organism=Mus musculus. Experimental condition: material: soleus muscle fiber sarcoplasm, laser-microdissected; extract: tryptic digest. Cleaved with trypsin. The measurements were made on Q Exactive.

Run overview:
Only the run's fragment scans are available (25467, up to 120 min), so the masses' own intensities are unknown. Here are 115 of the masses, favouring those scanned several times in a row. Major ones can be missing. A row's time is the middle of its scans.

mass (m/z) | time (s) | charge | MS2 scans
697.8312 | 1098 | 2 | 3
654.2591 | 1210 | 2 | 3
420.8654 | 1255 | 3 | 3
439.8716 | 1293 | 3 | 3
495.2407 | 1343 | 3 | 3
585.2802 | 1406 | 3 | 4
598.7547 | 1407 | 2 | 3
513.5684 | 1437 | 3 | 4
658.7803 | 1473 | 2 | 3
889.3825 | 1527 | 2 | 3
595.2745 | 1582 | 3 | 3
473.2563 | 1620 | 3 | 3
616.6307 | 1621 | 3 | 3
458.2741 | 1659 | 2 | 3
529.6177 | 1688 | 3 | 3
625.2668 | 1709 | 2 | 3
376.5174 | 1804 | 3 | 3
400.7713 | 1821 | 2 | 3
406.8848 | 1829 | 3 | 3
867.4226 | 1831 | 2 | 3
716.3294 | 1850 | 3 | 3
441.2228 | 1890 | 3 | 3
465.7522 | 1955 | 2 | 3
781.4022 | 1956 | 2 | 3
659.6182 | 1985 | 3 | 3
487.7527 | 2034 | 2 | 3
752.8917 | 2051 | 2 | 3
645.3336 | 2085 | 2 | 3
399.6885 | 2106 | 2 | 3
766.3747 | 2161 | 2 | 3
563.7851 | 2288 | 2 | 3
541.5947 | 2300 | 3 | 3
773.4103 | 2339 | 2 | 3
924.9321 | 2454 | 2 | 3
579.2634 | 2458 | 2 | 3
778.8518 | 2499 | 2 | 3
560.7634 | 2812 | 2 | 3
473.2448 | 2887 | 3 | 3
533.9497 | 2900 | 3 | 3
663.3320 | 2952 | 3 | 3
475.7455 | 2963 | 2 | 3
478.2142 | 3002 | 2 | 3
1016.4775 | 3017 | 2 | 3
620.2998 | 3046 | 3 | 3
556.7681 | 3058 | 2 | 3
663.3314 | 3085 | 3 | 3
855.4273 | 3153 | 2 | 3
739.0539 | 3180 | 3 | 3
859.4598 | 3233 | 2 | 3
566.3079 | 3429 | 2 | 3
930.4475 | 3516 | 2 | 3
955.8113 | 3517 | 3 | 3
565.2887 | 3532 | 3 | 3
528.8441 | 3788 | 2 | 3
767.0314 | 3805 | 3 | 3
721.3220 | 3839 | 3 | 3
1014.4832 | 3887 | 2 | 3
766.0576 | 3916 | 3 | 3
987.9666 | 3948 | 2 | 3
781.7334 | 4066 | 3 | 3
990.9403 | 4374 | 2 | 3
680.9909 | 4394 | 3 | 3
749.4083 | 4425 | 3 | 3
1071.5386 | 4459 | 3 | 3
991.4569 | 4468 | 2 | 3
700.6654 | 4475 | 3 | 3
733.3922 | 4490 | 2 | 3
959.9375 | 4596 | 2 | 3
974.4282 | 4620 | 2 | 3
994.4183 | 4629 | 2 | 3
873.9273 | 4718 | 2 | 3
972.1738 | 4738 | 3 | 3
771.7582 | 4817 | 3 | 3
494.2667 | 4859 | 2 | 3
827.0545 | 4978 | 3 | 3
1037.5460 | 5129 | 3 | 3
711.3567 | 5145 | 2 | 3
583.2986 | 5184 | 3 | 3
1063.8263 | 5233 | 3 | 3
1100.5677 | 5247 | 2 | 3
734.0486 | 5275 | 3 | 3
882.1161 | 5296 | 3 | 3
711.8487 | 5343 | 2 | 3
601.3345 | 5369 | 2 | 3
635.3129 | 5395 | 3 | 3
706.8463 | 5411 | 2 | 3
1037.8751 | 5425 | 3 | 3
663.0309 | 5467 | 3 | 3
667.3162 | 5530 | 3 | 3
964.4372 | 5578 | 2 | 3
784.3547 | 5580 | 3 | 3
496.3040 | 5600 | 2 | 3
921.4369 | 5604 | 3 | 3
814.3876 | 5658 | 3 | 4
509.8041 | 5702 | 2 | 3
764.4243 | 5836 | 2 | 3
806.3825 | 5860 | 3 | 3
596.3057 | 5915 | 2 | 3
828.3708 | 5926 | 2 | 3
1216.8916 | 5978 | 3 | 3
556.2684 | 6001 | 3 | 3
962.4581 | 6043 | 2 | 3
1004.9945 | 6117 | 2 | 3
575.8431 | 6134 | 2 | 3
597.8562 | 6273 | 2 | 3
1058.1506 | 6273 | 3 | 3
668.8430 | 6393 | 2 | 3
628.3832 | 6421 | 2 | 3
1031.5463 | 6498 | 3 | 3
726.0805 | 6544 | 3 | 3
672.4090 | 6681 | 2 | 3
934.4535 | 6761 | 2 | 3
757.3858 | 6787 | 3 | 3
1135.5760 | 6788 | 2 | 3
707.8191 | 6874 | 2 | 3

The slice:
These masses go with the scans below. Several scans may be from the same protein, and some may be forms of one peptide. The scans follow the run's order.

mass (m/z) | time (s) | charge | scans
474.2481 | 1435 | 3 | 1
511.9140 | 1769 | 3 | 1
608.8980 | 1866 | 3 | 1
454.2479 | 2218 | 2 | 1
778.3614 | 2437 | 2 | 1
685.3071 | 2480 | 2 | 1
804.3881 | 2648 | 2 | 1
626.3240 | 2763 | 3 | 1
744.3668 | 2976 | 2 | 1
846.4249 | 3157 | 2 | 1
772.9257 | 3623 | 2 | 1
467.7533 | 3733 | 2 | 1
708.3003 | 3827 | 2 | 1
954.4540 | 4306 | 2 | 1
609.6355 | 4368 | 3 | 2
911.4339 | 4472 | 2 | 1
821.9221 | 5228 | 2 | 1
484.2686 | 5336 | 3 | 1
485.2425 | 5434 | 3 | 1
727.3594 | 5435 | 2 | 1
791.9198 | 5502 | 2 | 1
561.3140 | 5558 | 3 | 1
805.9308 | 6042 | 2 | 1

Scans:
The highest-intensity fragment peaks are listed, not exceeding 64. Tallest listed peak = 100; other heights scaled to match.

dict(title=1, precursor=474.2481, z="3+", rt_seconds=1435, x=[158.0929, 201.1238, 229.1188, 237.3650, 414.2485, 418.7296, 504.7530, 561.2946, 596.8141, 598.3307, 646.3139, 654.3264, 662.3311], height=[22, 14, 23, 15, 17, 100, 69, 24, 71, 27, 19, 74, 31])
Peak assignments: y4 (414.2485) | y7^2 +HER (418.7296) | y9^2 +GD (504.7530) | y10^2 +I (561.2946) | y11^2 +A (596.8141) | y12^2 +D (654.3264) | b2 +LD (229.1188) | y1-NH3 (158.0929) | a2 (201.1238)
Peptide matches: {"LDAIGDHERPAAR": "99%"}
Source protein: Xin actin-binding repeat-containing protein 1 (Xirp1, O70373)

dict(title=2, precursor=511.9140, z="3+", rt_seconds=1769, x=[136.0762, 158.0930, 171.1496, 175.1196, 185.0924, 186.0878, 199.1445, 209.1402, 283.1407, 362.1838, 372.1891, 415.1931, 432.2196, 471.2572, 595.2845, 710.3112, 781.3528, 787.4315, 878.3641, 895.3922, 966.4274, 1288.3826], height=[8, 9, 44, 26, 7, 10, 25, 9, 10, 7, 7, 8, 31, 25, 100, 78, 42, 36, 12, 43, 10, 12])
Peak assignments: y1 +R (175.1196) | y3 +QE (432.2196) | y4 +Y (595.2845) | y5 +D (710.3112) | y6 +A (781.3528) | y7 +N (895.3922) | y8 +A (966.4274) | b2 +VV (199.1445) | b5 +ANS (471.2572) | y1-NH3 (158.0930) | y3-NH3 (415.1931) | y7-NH3 (878.3641) | a2 (171.1496) | internal SP (185.0924) | internal AN (186.0878) | internal PAN (283.1407) | internal VANS (372.1891) | immonium Y (136.0762)
Peptide matches: {"VVANSPANADYQER": "99%"}
Source protein: Isoform 2 of LIM domain-binding protein 3 (Ldb3, Q9JKS4-2) (or a close relative)

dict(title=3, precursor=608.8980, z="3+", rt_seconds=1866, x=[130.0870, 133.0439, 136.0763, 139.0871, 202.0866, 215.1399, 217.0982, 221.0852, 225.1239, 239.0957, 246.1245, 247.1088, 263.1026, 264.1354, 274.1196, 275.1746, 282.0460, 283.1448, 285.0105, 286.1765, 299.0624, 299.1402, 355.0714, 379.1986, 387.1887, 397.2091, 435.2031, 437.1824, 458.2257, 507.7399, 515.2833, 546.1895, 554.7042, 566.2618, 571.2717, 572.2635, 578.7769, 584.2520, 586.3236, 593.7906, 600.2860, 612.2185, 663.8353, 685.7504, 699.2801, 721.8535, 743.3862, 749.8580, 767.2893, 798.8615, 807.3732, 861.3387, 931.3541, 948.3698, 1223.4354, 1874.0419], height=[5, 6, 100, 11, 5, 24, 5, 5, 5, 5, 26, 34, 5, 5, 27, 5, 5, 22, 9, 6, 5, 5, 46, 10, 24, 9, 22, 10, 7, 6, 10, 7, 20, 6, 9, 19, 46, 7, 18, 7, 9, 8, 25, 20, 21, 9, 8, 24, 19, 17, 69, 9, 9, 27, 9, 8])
Peak assignments: y2 +QK (275.1746) | y3 +C(cam) (435.2031) | y4 +H (572.2635) | y6 +C(cam)E (861.3387) | y7 +S (948.3698) | y8^2 +C(cam) (554.7042) | y9 +D (1223.4354) | y9^2 (612.2185) | y10^2 +F (685.7504) | y11^2 +Y (767.2893) | y1-NH3 (130.0870) | y8-NH3^2 (546.1895) | b2-H2O (274.1196) | b3-H2O (437.1824) | b4-H2O (584.2520) | b5-H2O (699.2801) | a2 (264.1354) | immonium C(cam) (133.0439) | immonium Y (136.0763)
Peptide matches: {"QYYFDC(cam)SC(cam)EHC(cam)QK": "99%"}
Source protein: Histone-lysine N-methyltransferase Smyd1 (Smyd1, P97443)

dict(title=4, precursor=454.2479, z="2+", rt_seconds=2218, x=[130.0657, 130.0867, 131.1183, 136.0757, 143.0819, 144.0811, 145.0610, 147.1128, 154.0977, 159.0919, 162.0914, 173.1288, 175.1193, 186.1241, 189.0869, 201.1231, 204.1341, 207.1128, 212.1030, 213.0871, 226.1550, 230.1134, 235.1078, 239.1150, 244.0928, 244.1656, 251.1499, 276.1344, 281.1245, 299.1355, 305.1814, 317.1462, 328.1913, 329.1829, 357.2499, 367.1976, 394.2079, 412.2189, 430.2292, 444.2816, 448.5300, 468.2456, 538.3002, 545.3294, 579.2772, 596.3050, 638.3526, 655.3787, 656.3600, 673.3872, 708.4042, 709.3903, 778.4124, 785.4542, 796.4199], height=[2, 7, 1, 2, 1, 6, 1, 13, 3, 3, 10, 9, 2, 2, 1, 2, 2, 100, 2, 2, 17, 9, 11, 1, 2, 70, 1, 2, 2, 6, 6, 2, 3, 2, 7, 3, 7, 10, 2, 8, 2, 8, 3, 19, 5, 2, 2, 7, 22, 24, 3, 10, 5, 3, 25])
Peak assignments: y1 +K (147.1128) | y2 +P (244.1656) | y3 +L (357.2499) | y4 +S (444.2816) | y5 +T (545.3294) | y6 +Q (673.3872) | b2 +SF (235.1078) | y1-NH3 (130.0867) | y2-H2O (226.1550) | y6-H2O (655.3787) | y6-NH3 (656.3600) | y6-H2O^2 (328.1913) | a2 (207.1128) | internal SL-CO (173.1288) | internal TS (189.0869) | internal SL (201.1231) | internal QT-H2O (212.1030) | internal QT (230.1134) | internal FQ (276.1344) | internal QTS-H2O (299.1355) | internal QTS (317.1462) | internal QTSL (430.2292)
Peptide matches: {"SFQTSLPK": "99%"}
Source protein: Carnitine O-palmitoyltransferase 1, muscle isoform (Cpt1b, Q924X2)

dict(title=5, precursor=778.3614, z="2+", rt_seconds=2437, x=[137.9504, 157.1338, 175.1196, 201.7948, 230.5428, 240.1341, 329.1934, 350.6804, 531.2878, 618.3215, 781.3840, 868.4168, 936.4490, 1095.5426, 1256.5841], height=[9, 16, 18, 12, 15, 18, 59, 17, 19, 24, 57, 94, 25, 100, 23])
Peak assignments: y1 +R (175.1196) | y3 +PG (329.1934) | y5 +TT (531.2878) | y6 +S (618.3215) | y7 +Y (781.3840) | y8 +S (868.4168) | y11 +GGL (1095.5426)
Peptide matches: {"GGVSC(cam)GGLSYSTTPGR": "90%"}

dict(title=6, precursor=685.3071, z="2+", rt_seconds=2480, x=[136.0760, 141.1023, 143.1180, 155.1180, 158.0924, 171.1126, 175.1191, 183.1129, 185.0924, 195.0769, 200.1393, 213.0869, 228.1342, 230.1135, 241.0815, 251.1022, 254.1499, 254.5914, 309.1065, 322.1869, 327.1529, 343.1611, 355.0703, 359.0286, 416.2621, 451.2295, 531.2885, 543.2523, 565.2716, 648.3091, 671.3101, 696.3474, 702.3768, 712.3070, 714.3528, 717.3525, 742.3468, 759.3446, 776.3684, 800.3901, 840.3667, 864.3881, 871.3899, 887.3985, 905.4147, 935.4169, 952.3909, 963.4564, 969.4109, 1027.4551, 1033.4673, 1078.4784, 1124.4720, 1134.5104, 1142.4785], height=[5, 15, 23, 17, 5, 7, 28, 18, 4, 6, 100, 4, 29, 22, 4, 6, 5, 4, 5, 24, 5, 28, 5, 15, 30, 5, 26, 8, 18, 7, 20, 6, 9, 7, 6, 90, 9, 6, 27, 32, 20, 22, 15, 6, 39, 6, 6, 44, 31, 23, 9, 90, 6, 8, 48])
Peak assignments: y1 +R (175.1191) | y3 +QL (416.2621) | y4 +D (531.2885) | y6 +GE (717.3525) | y7 +M(ox) (864.3881) | y8 +Y (1027.4551) | y9 +D (1142.4785) | b2 +NI (228.1342) | b3 +D (343.1611) | y1-NH3 (158.0924) | y7-CH4SO (800.3901) | y8-CH4SO (963.4564) | y9-CH4SO (1078.4784) | y9-H2O (1124.4720) | a2 (200.1393) | immonium Y (136.0760)
Peptide matches: {"NIDYM(ox)GEDQLR": "99%"}
Source protein: Troponin T, slow skeletal muscle (Tnnt1, O88346)

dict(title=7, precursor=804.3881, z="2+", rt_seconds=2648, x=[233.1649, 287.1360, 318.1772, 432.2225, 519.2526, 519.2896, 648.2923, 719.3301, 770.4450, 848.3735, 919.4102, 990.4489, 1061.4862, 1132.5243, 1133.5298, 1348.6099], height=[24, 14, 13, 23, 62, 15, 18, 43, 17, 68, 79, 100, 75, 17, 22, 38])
Peak assignments: y4 (318.1772) | y6 +GG (432.2225) | y7 +S (519.2526) | y8 +E (648.2923) | y9 +A (719.3301) | y10 +E (848.3735) | y11 +A (919.4102) | y12 +A (990.4489) | y13 +A (1061.4862) | y14 +A (1132.5243) | a2 (233.1649) | internal SGAA (287.1360) | y14 isotope (1133.5298)
Peptide matches: {"LFSGAAAAAEAESGGGGGK": "99%"}
Source protein: Myosin-1 (Myh1, Q5SX40)

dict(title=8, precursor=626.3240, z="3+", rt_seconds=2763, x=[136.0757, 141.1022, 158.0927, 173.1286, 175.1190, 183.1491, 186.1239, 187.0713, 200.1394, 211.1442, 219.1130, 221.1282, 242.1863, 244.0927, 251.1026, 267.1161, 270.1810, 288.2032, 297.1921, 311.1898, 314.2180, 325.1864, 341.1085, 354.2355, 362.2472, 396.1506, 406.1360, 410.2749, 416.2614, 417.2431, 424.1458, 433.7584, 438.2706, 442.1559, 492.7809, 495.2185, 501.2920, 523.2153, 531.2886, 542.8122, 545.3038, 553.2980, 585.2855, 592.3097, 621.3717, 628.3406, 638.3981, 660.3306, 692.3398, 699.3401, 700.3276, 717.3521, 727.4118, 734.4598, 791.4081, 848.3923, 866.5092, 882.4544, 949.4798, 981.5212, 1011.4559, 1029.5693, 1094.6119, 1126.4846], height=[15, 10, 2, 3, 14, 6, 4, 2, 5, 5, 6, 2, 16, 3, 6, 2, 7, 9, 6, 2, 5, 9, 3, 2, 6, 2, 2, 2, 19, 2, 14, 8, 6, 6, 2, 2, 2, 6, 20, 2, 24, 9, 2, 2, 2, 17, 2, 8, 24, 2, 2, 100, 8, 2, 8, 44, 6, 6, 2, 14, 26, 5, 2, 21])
Against scan 6, the neutral mass is about 507.35 Da heavier. Shared peaks include scan 6's y1, y3, y4 and y6.
Peak assignments: y1 +R (175.1190) | y2 +L (288.2032) | y3 +Q (416.2614) | y4 +D (531.2886) | y5 +E (660.3306) | y6 +G (717.3521) | y7 +M (848.3923) | y8 +Y (1011.4559) | y9 +D (1126.4846) | b1 +(cam)-K (186.1239) | b2 +K (314.2180) | b5 +PLN (638.3981) | b7 +ID (866.5092) | b7^2 (433.7584) | b8 +Y (1029.5693) | y1-NH3 (158.0927) | y6-H2O (699.3401) | y6-NH3 (700.3276) | b2-NH3 (297.1921) | b5-NH3 (621.3717) | b5-NH3^2 (311.1898) | b6-NH3 (734.4598) | internal PL-CO (183.1491) | internal GE (187.0713) | internal PL (211.1442) | internal DQ (244.0927) | internal PLN (325.1864) | internal PLNI (438.2706) | internal PLNID (553.2980) | immonium Y (136.0757)
Peptide matches: {"(cam)-KKPLNIDYMGEDQLR": "90%"}
Source protein: Troponin T, slow skeletal muscle (Tnnt1, O88346)

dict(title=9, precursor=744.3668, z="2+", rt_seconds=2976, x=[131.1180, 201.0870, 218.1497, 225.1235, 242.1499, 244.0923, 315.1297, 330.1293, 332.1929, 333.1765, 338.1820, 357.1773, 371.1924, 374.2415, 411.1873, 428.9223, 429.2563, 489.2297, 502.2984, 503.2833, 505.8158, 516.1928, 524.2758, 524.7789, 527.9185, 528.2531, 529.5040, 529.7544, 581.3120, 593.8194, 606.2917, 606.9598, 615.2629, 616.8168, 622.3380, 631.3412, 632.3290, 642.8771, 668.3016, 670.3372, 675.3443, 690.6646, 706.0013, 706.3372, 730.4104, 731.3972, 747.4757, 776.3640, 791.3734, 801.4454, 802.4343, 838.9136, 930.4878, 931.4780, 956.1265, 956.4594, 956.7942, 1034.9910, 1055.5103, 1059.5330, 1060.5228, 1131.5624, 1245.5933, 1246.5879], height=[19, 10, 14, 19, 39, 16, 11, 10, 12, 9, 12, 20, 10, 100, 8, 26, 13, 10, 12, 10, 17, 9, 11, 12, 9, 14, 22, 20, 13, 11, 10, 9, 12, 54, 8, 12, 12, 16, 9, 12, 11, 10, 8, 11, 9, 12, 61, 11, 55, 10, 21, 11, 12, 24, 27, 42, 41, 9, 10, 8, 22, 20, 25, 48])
Peak assignments: nothing assigned
Peptide matches: no confident match
Some peaks fit a peptide that may have been co-isolated: LQDAEEAVEAVNAK (2+, m/z 743.87): y2 (218.1497) | b2 (242.1499) | y3 (332.1929) | b3 (357.1773) | y5 (502.2984) | y6 (631.3412) | y7 (730.4104) | y8 (801.4454) | y9 (930.4878) | y10 (1059.5330) | y12 (1245.5933)

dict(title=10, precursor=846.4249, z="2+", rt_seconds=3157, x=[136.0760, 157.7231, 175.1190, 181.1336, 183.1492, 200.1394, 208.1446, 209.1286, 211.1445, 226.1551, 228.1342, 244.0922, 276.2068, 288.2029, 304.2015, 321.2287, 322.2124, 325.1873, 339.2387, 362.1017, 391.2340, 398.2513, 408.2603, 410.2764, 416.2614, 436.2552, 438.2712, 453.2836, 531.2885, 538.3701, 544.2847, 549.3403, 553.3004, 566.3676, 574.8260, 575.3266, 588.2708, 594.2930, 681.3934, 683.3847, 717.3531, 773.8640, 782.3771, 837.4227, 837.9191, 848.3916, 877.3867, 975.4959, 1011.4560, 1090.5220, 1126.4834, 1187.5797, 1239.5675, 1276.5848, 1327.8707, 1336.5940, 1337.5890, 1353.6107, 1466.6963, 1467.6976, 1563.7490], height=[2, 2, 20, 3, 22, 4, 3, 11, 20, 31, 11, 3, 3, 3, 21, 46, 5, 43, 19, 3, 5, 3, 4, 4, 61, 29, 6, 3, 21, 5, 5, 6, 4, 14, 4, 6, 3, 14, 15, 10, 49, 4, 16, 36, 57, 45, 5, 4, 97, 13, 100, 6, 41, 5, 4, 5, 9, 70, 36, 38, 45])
Relative to scan 8, this peptide measures about 185.11 Da lighter. The peaks in common include scan 8's y1, y2, y3, y4, y6, y7, y8 and y9. Moved by the same mass: scan 8's b5 to 453.2836 (b4 here), b7 to 681.3934 (b6 here).
Peak assignments: y1 +R (175.1190) | y2 +L (288.2029) | y3 +Q (416.2614) | y4 +D (531.2885) | y6 +GE (717.3531) | y7 +M (848.3916) | y8 +Y (1011.4560) | y9 +D (1126.4834) | y10 +I (1239.5675) | y11 +N (1353.6107) | y12 +L (1466.6963) | y13 +P (1563.7490) | y13^2 (782.3771) | b2 +KP (226.1551) | b3 +L (339.2387) | b4 +N (453.2836) | b5 +I (566.3676) | b6 +D (681.3934) | b8 +YM (975.4959) | b11 +GED (1276.5848) | y3-H2O (398.2513) | y11-NH3 (1336.5940) | y13-NH3^2 (773.8640) | b2-H2O (208.1446) | b2-NH3 (209.1286) | b3-H2O (321.2287) | b3-NH3 (322.2124) | b4-NH3 (436.2552) | b5-NH3 (549.3403) | a5 (538.3701) | p-H2O^2 (837.4227) | p-NH3^2 (837.9191) | internal PL-CO (183.1492) | internal LN-CO (200.1394) | internal PL (211.1445) | internal LN (228.1342) | internal DQ (244.0922) | internal PLN (325.1873) | internal PLNI (438.2712) | internal PLNID (553.3004) | immonium Y (136.0760) | y12 isotope (1467.6976)
Peptide matches: {"KPLNIDYMGEDQLR": "99%"}
Source protein: Troponin T, slow skeletal muscle (Tnnt1, O88346)

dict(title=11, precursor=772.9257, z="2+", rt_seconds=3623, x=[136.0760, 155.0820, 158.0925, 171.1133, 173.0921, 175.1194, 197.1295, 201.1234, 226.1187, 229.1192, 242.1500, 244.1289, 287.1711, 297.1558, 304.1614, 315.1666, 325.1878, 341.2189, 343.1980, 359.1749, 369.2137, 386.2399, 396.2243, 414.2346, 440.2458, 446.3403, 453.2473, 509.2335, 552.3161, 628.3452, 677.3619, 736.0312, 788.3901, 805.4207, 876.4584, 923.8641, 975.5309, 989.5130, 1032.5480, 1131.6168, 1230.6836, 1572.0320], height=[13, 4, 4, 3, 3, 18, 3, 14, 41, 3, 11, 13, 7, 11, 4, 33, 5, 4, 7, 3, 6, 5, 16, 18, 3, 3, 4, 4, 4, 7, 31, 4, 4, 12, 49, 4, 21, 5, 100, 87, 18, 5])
Peak assignments: y1 +R (175.1194) | y2 +E (304.1614) | y5 +PYL (677.3619) | y6 +Q (805.4207) | y7 +A (876.4584) | y8 +V (975.5309) | y9 +G (1032.5480) | y10 +V (1131.6168) | y11 +V (1230.6836) | b2 +AT (173.0921) | b3 +A (244.1289) | b4 +A (315.1666) | b5 +V (414.2346) | y1-NH3 (158.0925) | y6-NH3 (788.3901) | b2-H2O (155.0820) | b3-H2O (226.1187) | b4-H2O (297.1558) | b5-H2O (396.2243) | b7-H2O (552.3161) | a4 (287.1711) | a5 (386.2399) | internal AV (171.1133) | internal AAV (242.1500) | internal AAVV (341.2189) | internal TAAV (343.1980) | immonium Y (136.0760)
Peptide matches: {"ATAAVVGVAQPYLER": "99%"}
Source protein: Cartilage intermediate layer protein 2 (Cilp2, D3Z7H8)

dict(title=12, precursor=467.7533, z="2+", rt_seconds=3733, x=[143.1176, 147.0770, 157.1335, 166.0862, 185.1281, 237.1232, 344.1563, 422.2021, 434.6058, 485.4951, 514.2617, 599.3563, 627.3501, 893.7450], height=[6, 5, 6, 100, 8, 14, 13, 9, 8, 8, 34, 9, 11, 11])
Peak assignments: y1 +F (166.0862) | y2 +A (237.1232) | b6 (514.2617) | b7 +L (627.3501) | a2 (143.1176) | internal AL-CO (157.1335) | internal AL (185.1281) | internal ASGQ (344.1563)
Peptide matches: {"VASGQALAAF": "85%"}
Source protein: Very long-chain specific acyl-CoA dehydrogenase, mitochondrial (Acadvl, P50544)

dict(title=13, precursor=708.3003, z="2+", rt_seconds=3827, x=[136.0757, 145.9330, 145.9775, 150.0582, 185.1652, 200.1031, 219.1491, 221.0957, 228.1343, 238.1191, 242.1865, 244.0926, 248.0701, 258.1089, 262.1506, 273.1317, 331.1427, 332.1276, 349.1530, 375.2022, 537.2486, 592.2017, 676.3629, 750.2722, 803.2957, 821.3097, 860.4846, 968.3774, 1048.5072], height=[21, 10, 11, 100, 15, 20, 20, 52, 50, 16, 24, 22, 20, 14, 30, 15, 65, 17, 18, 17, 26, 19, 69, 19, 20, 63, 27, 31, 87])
Peak assignments: y1 +M (150.0582) | y2 +A (221.0957) | y3 +Q (349.1530) | b2 +SC(cam) (248.0701) | b5 +TNE (592.2017) | b7 +SA (750.2722) | b8 +A (821.3097) | b9 +F (968.3774) | y3-H2O (331.1427) | y3-NH3 (332.1276) | b8-H2O (803.2957) | internal FVQ (375.2022)
Peptide matches: {"SC(cam)TNESAAFVQAM": "99%"}
Source protein: Carnitine O-palmitoyltransferase 1, muscle isoform (Cpt1b, Q924X2)

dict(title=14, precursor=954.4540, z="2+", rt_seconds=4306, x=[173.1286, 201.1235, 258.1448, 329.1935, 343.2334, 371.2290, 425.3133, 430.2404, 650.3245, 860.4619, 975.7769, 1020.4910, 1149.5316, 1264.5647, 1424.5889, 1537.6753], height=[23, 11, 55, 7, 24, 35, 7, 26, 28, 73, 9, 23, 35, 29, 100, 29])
Peak assignments: y3 +GPR (329.1935) | y4 +T (430.2404) | y6 +GY (650.3245) | y8 +PI (860.4619) | y9 +C(cam) (1020.4910) | y10 +E (1149.5316) | y11 +D (1264.5647) | y12 +C(cam) (1424.5889) | y13 +I (1537.6753) | b2 +SL (201.1235) | b3 +G (258.1448) | b4 +L (371.2290) | a2 (173.1286) | a4 (343.2334)
Peptide matches: {"SLGLIC(cam)DEC(cam)PIGYTGPR": "99%"}
Source protein: Laminin subunit alpha-2 (Lama2, Q60675)

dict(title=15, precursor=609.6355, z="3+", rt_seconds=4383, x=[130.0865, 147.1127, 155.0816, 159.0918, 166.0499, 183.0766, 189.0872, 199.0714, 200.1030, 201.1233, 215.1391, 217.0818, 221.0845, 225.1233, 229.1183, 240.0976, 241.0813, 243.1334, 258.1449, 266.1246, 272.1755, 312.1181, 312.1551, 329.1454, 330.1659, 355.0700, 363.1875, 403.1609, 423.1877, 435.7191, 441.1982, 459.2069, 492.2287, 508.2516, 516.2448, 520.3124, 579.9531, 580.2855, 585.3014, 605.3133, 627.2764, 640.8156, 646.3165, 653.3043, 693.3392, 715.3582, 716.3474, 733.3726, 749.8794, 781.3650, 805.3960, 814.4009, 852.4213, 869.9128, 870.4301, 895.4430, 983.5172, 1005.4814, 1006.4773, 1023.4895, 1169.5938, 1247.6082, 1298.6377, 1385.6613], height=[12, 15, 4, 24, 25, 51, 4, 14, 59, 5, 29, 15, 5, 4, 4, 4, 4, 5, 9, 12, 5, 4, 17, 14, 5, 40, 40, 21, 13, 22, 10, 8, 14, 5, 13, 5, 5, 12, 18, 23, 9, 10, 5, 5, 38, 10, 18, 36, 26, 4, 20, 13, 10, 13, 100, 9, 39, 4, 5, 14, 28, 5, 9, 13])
Peak assignments: y1 +K (147.1127) | y3 +SE (363.1875) | y4 +E (492.2287) | y5 +L (605.3133) | y6 +Q (733.3726) | y7 +H (870.4301) | y7^2 (435.7191) | y8 +I (983.5172) | y9 +W (1169.5938) | y9^2 (585.3014) | y10 +E (1298.6377) | y11 +S (1385.6613) | y11^2 (693.3392) | y12^2 +L (749.8794) | y13^2 +E (814.4009) | b2 +AQ (200.1030) | b3 +E (329.1454) | y1-NH3 (130.0865) | y2-H2O (258.1449) | y6-H2O (715.3582) | y6-NH3 (716.3474) | y7-H2O (852.4213) | y10-H2O^2 (640.8156) | y13-H2O^2 (805.3960) | y14-NH3^2 (869.9128) | b2-NH3 (183.0766) | b3-NH3 (312.1181) | internal SE-CO (189.0872) | internal SE-H2O (199.0714) | internal LS (201.1233) | internal EL-CO (215.1391) | internal SE (217.0818) | internal EL-H2O (225.1233) | internal EL (243.1334) | internal HQ (266.1246) | internal ELS-H2O (312.1551) | internal ELS (330.1659) | internal SEW (403.1609) | internal ELSE (459.2069) | internal HQLE (508.2516) | internal LSEW (516.2448) | immonium W (159.0918)
Peptide matches: {"AQELSEWIHQLESEK": "99%"}
Source protein: Troponin T, slow skeletal muscle (Tnnt1, O88346)

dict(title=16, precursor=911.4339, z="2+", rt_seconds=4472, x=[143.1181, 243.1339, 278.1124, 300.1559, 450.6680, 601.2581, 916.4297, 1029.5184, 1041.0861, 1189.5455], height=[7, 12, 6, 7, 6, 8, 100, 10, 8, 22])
Peak assignments: y9 (916.4297) | y10 +I (1029.5184) | y11 +C(cam) (1189.5455) | b2 +LE (243.1339) | internal NY (278.1124)
Peptide matches: {"LELNYC(cam)IPMGVQGGDR": "90%"}
Source protein: Sorting and assembly machinery component 50 homolog (Samm50, Q8BGH2)

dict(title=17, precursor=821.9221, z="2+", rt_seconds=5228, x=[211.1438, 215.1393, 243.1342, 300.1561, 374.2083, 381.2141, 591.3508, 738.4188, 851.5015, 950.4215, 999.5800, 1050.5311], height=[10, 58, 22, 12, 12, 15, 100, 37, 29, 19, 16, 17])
Peak assignments: y3 +YAK (381.2141) | y5 +PL (591.3508) | y6 +F (738.4188) | y7 +L (851.5015) | b2 +LE (243.1342) | b3 +G (300.1561) | a2 (215.1393) | internal PL (211.1438) | internal PLY (374.2083)
Peptide matches: {"LEGESEFLFPLYAK": "90%"}
Source protein: Gamma-sarcoglycan (Sgcg, P82348)

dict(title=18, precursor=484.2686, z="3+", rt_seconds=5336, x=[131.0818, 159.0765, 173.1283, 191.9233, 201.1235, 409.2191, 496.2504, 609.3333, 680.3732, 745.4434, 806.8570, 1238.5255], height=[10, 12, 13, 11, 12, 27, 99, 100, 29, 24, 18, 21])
Peak assignments: y3 +FSR (409.2191) | y4 +S (496.2504) | y5 +L (609.3333) | y6 +A (680.3732) | b2 +SA (159.0765) | a2 (131.0818) | internal LS-CO (173.1283) | internal LS (201.1235)
Peptide matches: {"SALSLGELALSFSR": "90%"}
Source protein: Trimeric intracellular cation channel type A (Tmem38a, Q3TMP8)

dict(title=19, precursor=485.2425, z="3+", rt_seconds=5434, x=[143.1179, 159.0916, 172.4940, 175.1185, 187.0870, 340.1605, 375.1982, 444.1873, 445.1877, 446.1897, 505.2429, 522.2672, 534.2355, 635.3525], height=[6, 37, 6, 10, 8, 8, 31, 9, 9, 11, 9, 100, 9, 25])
Peak assignments: y1 +R (175.1185) | y3 +AE (375.1982) | y4 +F (522.2672) | y5 +I (635.3525) | b4 (534.2355) | y4-NH3 (505.2429) | b3-H2O (445.1877) | internal WAAD (444.1873) | immonium W (159.0916)
Peptide matches: {"EFWAADVIFAER": "90%"}
Source protein: Histone-lysine N-methyltransferase Smyd1 (Smyd1, P97443)

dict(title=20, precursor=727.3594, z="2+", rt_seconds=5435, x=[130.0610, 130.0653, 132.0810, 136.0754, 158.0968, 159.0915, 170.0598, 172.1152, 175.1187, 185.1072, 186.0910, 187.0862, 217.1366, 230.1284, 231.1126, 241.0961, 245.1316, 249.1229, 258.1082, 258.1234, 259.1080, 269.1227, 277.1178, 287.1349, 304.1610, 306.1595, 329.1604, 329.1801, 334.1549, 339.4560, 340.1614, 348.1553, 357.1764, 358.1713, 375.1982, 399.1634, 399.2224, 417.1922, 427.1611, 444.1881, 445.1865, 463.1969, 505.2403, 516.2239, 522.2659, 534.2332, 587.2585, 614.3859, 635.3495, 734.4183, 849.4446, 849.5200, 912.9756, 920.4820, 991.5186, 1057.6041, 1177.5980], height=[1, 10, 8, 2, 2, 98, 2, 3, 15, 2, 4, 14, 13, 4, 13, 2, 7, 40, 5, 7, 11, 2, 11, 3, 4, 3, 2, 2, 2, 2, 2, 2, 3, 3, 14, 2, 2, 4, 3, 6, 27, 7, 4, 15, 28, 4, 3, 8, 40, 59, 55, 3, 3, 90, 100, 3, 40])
The same neutral mass as scan 19, at another charge and at about the same time. The peaks in common include scan 19's b4, y1, y3, y4 and y5.
Peak assignments: y1 +R (175.1187) | y2 +E (304.1610) | y3 +A (375.1982) | y4 +F (522.2659) | y5 +I (635.3495) | y6 +V (734.4183) | y7 +D (849.4446) | y8 +A (920.4820) | y9 +A (991.5186) | y10 +W (1177.5980) | b2 +EF (277.1178) | b3 +W (463.1969) | b4 +A (534.2332) | y2-NH3 (287.1349) | y3-NH3 (358.1713) | y4-NH3 (505.2403) | b2-H2O (259.1080) | b3-H2O (445.1865) | b4-H2O (516.2239) | b5-H2O (587.2585) | a2 (249.1229) | internal WA-CO (230.1284) | internal AAD (258.1082) | internal WA (258.1234) | internal FW-CO (306.1595) | internal WAA (329.1604) | internal FW (334.1549) | internal FAE (348.1553) | internal AADV (357.1764) | internal ADVI (399.2224) | internal WAAD (444.1881) | immonium W (159.0915)
Peptide matches: {"EFWAADVIFAER": "99%"}
Source protein: Histone-lysine N-methyltransferase Smyd1 (Smyd1, P97443)

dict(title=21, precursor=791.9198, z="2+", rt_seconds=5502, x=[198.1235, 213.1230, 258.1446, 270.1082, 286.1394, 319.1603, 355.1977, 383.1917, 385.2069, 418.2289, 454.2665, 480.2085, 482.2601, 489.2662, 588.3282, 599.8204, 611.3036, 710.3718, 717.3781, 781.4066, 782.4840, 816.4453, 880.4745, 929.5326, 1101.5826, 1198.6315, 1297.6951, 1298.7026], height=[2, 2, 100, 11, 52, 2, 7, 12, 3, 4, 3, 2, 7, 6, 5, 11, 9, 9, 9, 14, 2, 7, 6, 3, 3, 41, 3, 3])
Peak assignments: y3 +GDK (319.1603) | y4 +V (418.2289) | y5 +A (489.2662) | y6 +V (588.3282) | y7 +E (717.3781) | y8 +V (816.4453) | y9 +I (929.5326) | y11 +GD (1101.5826) | y12 +P (1198.6315) | y12^2 (599.8204) | y13 +V (1297.6951) | b2 +(cam)-DI (286.1394) | b3 +V (385.2069) | b4 +P (482.2601) | a2 (258.1446) | a4 (454.2665) | internal PGD (270.1082) | internal PGDI (383.1917) | internal PGDIVE (611.3036) | y13 isotope (1298.7026)
Peptide matches: {"(cam)-DIVPGDIVEVAVGDK": "65%", "D(cam)IVPGDIVEVAVGDK": "10%"}
Source protein: Sarcoplasmic/endoplasmic reticulum calcium ATPase 1 (Atp2a1, Q8R429) (or a close relative), if the peptide is right

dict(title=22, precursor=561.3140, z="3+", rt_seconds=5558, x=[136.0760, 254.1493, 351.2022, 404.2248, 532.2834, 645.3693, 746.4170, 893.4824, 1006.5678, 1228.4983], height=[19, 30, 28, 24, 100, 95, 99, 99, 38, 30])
Peak assignments: y3 +QTR (404.2248) | y4 +Q (532.2834) | y5 +L (645.3693) | y6 +T (746.4170) | y7 +F (893.4824) | y8 +L (1006.5678) | b3-H2O (254.1493) | immonium Y (136.0760)
Peptide matches: {"ASLYGAILFTLQQTR": "90%"}
Source protein: Trimeric intracellular cation channel type A (Tmem38a, Q3TMP8)

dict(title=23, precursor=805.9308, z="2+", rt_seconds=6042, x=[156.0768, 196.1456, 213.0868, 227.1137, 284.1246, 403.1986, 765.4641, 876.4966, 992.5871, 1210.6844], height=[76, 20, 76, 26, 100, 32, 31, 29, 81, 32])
Peak assignments: y1 +H (156.0768) | y2 +A (227.1137) | y7 (765.4641) | y9 +VQ (992.5871) | y11 +AF (1210.6844) | y8-NH3 (876.4966) | internal PD (213.0868) | internal PDA (284.1246)
Peptide matches: {"TSPDAFVQIALQLAH": "90%"}
Source protein: Carnitine O-palmitoyltransferase 1, muscle isoform (Cpt1b, Q924X2)

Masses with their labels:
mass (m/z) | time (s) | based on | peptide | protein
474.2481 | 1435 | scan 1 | LDAIGDHERPAAR | Xirp1
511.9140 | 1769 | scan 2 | VVANSPANADYQER | Ldb3 (or a close relative)
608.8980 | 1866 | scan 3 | QYYFDC(cam)SC(cam)EHC(cam)QK | Smyd1
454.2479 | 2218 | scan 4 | SFQTSLPK | Cpt1b
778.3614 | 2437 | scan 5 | GGVSC(cam)GGLSYSTTPGR | -
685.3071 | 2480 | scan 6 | NIDYM(ox)GEDQLR | Tnnt1
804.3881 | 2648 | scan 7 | LFSGAAAAAEAESGGGGGK | Myh1
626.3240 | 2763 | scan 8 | (cam)-KKPLNIDYMGEDQLR | Tnnt1
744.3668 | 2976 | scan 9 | unassigned | -
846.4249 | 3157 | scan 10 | KPLNIDYMGEDQLR | Tnnt1
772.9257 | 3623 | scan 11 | ATAAVVGVAQPYLER | Cilp2
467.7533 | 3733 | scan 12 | VASGQALAAF | Acadvl
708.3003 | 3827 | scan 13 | SC(cam)TNESAAFVQAM | Cpt1b
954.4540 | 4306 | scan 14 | SLGLIC(cam)DEC(cam)PIGYTGPR | Lama2
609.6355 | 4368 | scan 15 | AQELSEWIHQLESEK | Tnnt1
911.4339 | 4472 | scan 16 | LELNYC(cam)IPMGVQGGDR | Samm50
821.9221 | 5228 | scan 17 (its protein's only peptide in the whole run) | LEGESEFLFPLYAK | Sgcg (rests on one peptide)
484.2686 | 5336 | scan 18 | SALSLGELALSFSR | Tmem38a
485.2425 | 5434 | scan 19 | EFWAADVIFAER | Smyd1
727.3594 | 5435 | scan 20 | EFWAADVIFAER | Smyd1
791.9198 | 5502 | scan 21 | (cam)-DIVPGDIVEVAVGDK (uncertain) | Atp2a1 (or a close relative), if the peptide is right
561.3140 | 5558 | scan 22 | ASLYGAILFTLQQTR | Tmem38a
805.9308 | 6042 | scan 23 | TSPDAFVQIALQLAH | Cpt1b

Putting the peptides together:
- Scans 3, 19 and 20: 2 peptides of Histone-lysine N-methyltransferase Smyd1 (Smyd1, P97443). These scans cover residues 26-37 and 269-281 of its 490 residues.
- Scans 4, 13 and 23: 3 peptides of Carnitine O-palmitoyltransferase 1, muscle isoform (Cpt1b, Q924X2). These scans cover residues 168-175, 564-578 and 607-619 of its 772 residues.
- Scans 6, 8, 10 and 15: 4 peptides of Troponin T, slow skeletal muscle (Tnnt1, O88346). These scans cover residues 190-204 and 207-221 of its 262 residues.
- Scans 18 and 22: 2 peptides of Trimeric intracellular cation channel type A (Tmem38a, Q3TMP8). These scans cover residues 5-18 and 189-203 of its 298 residues.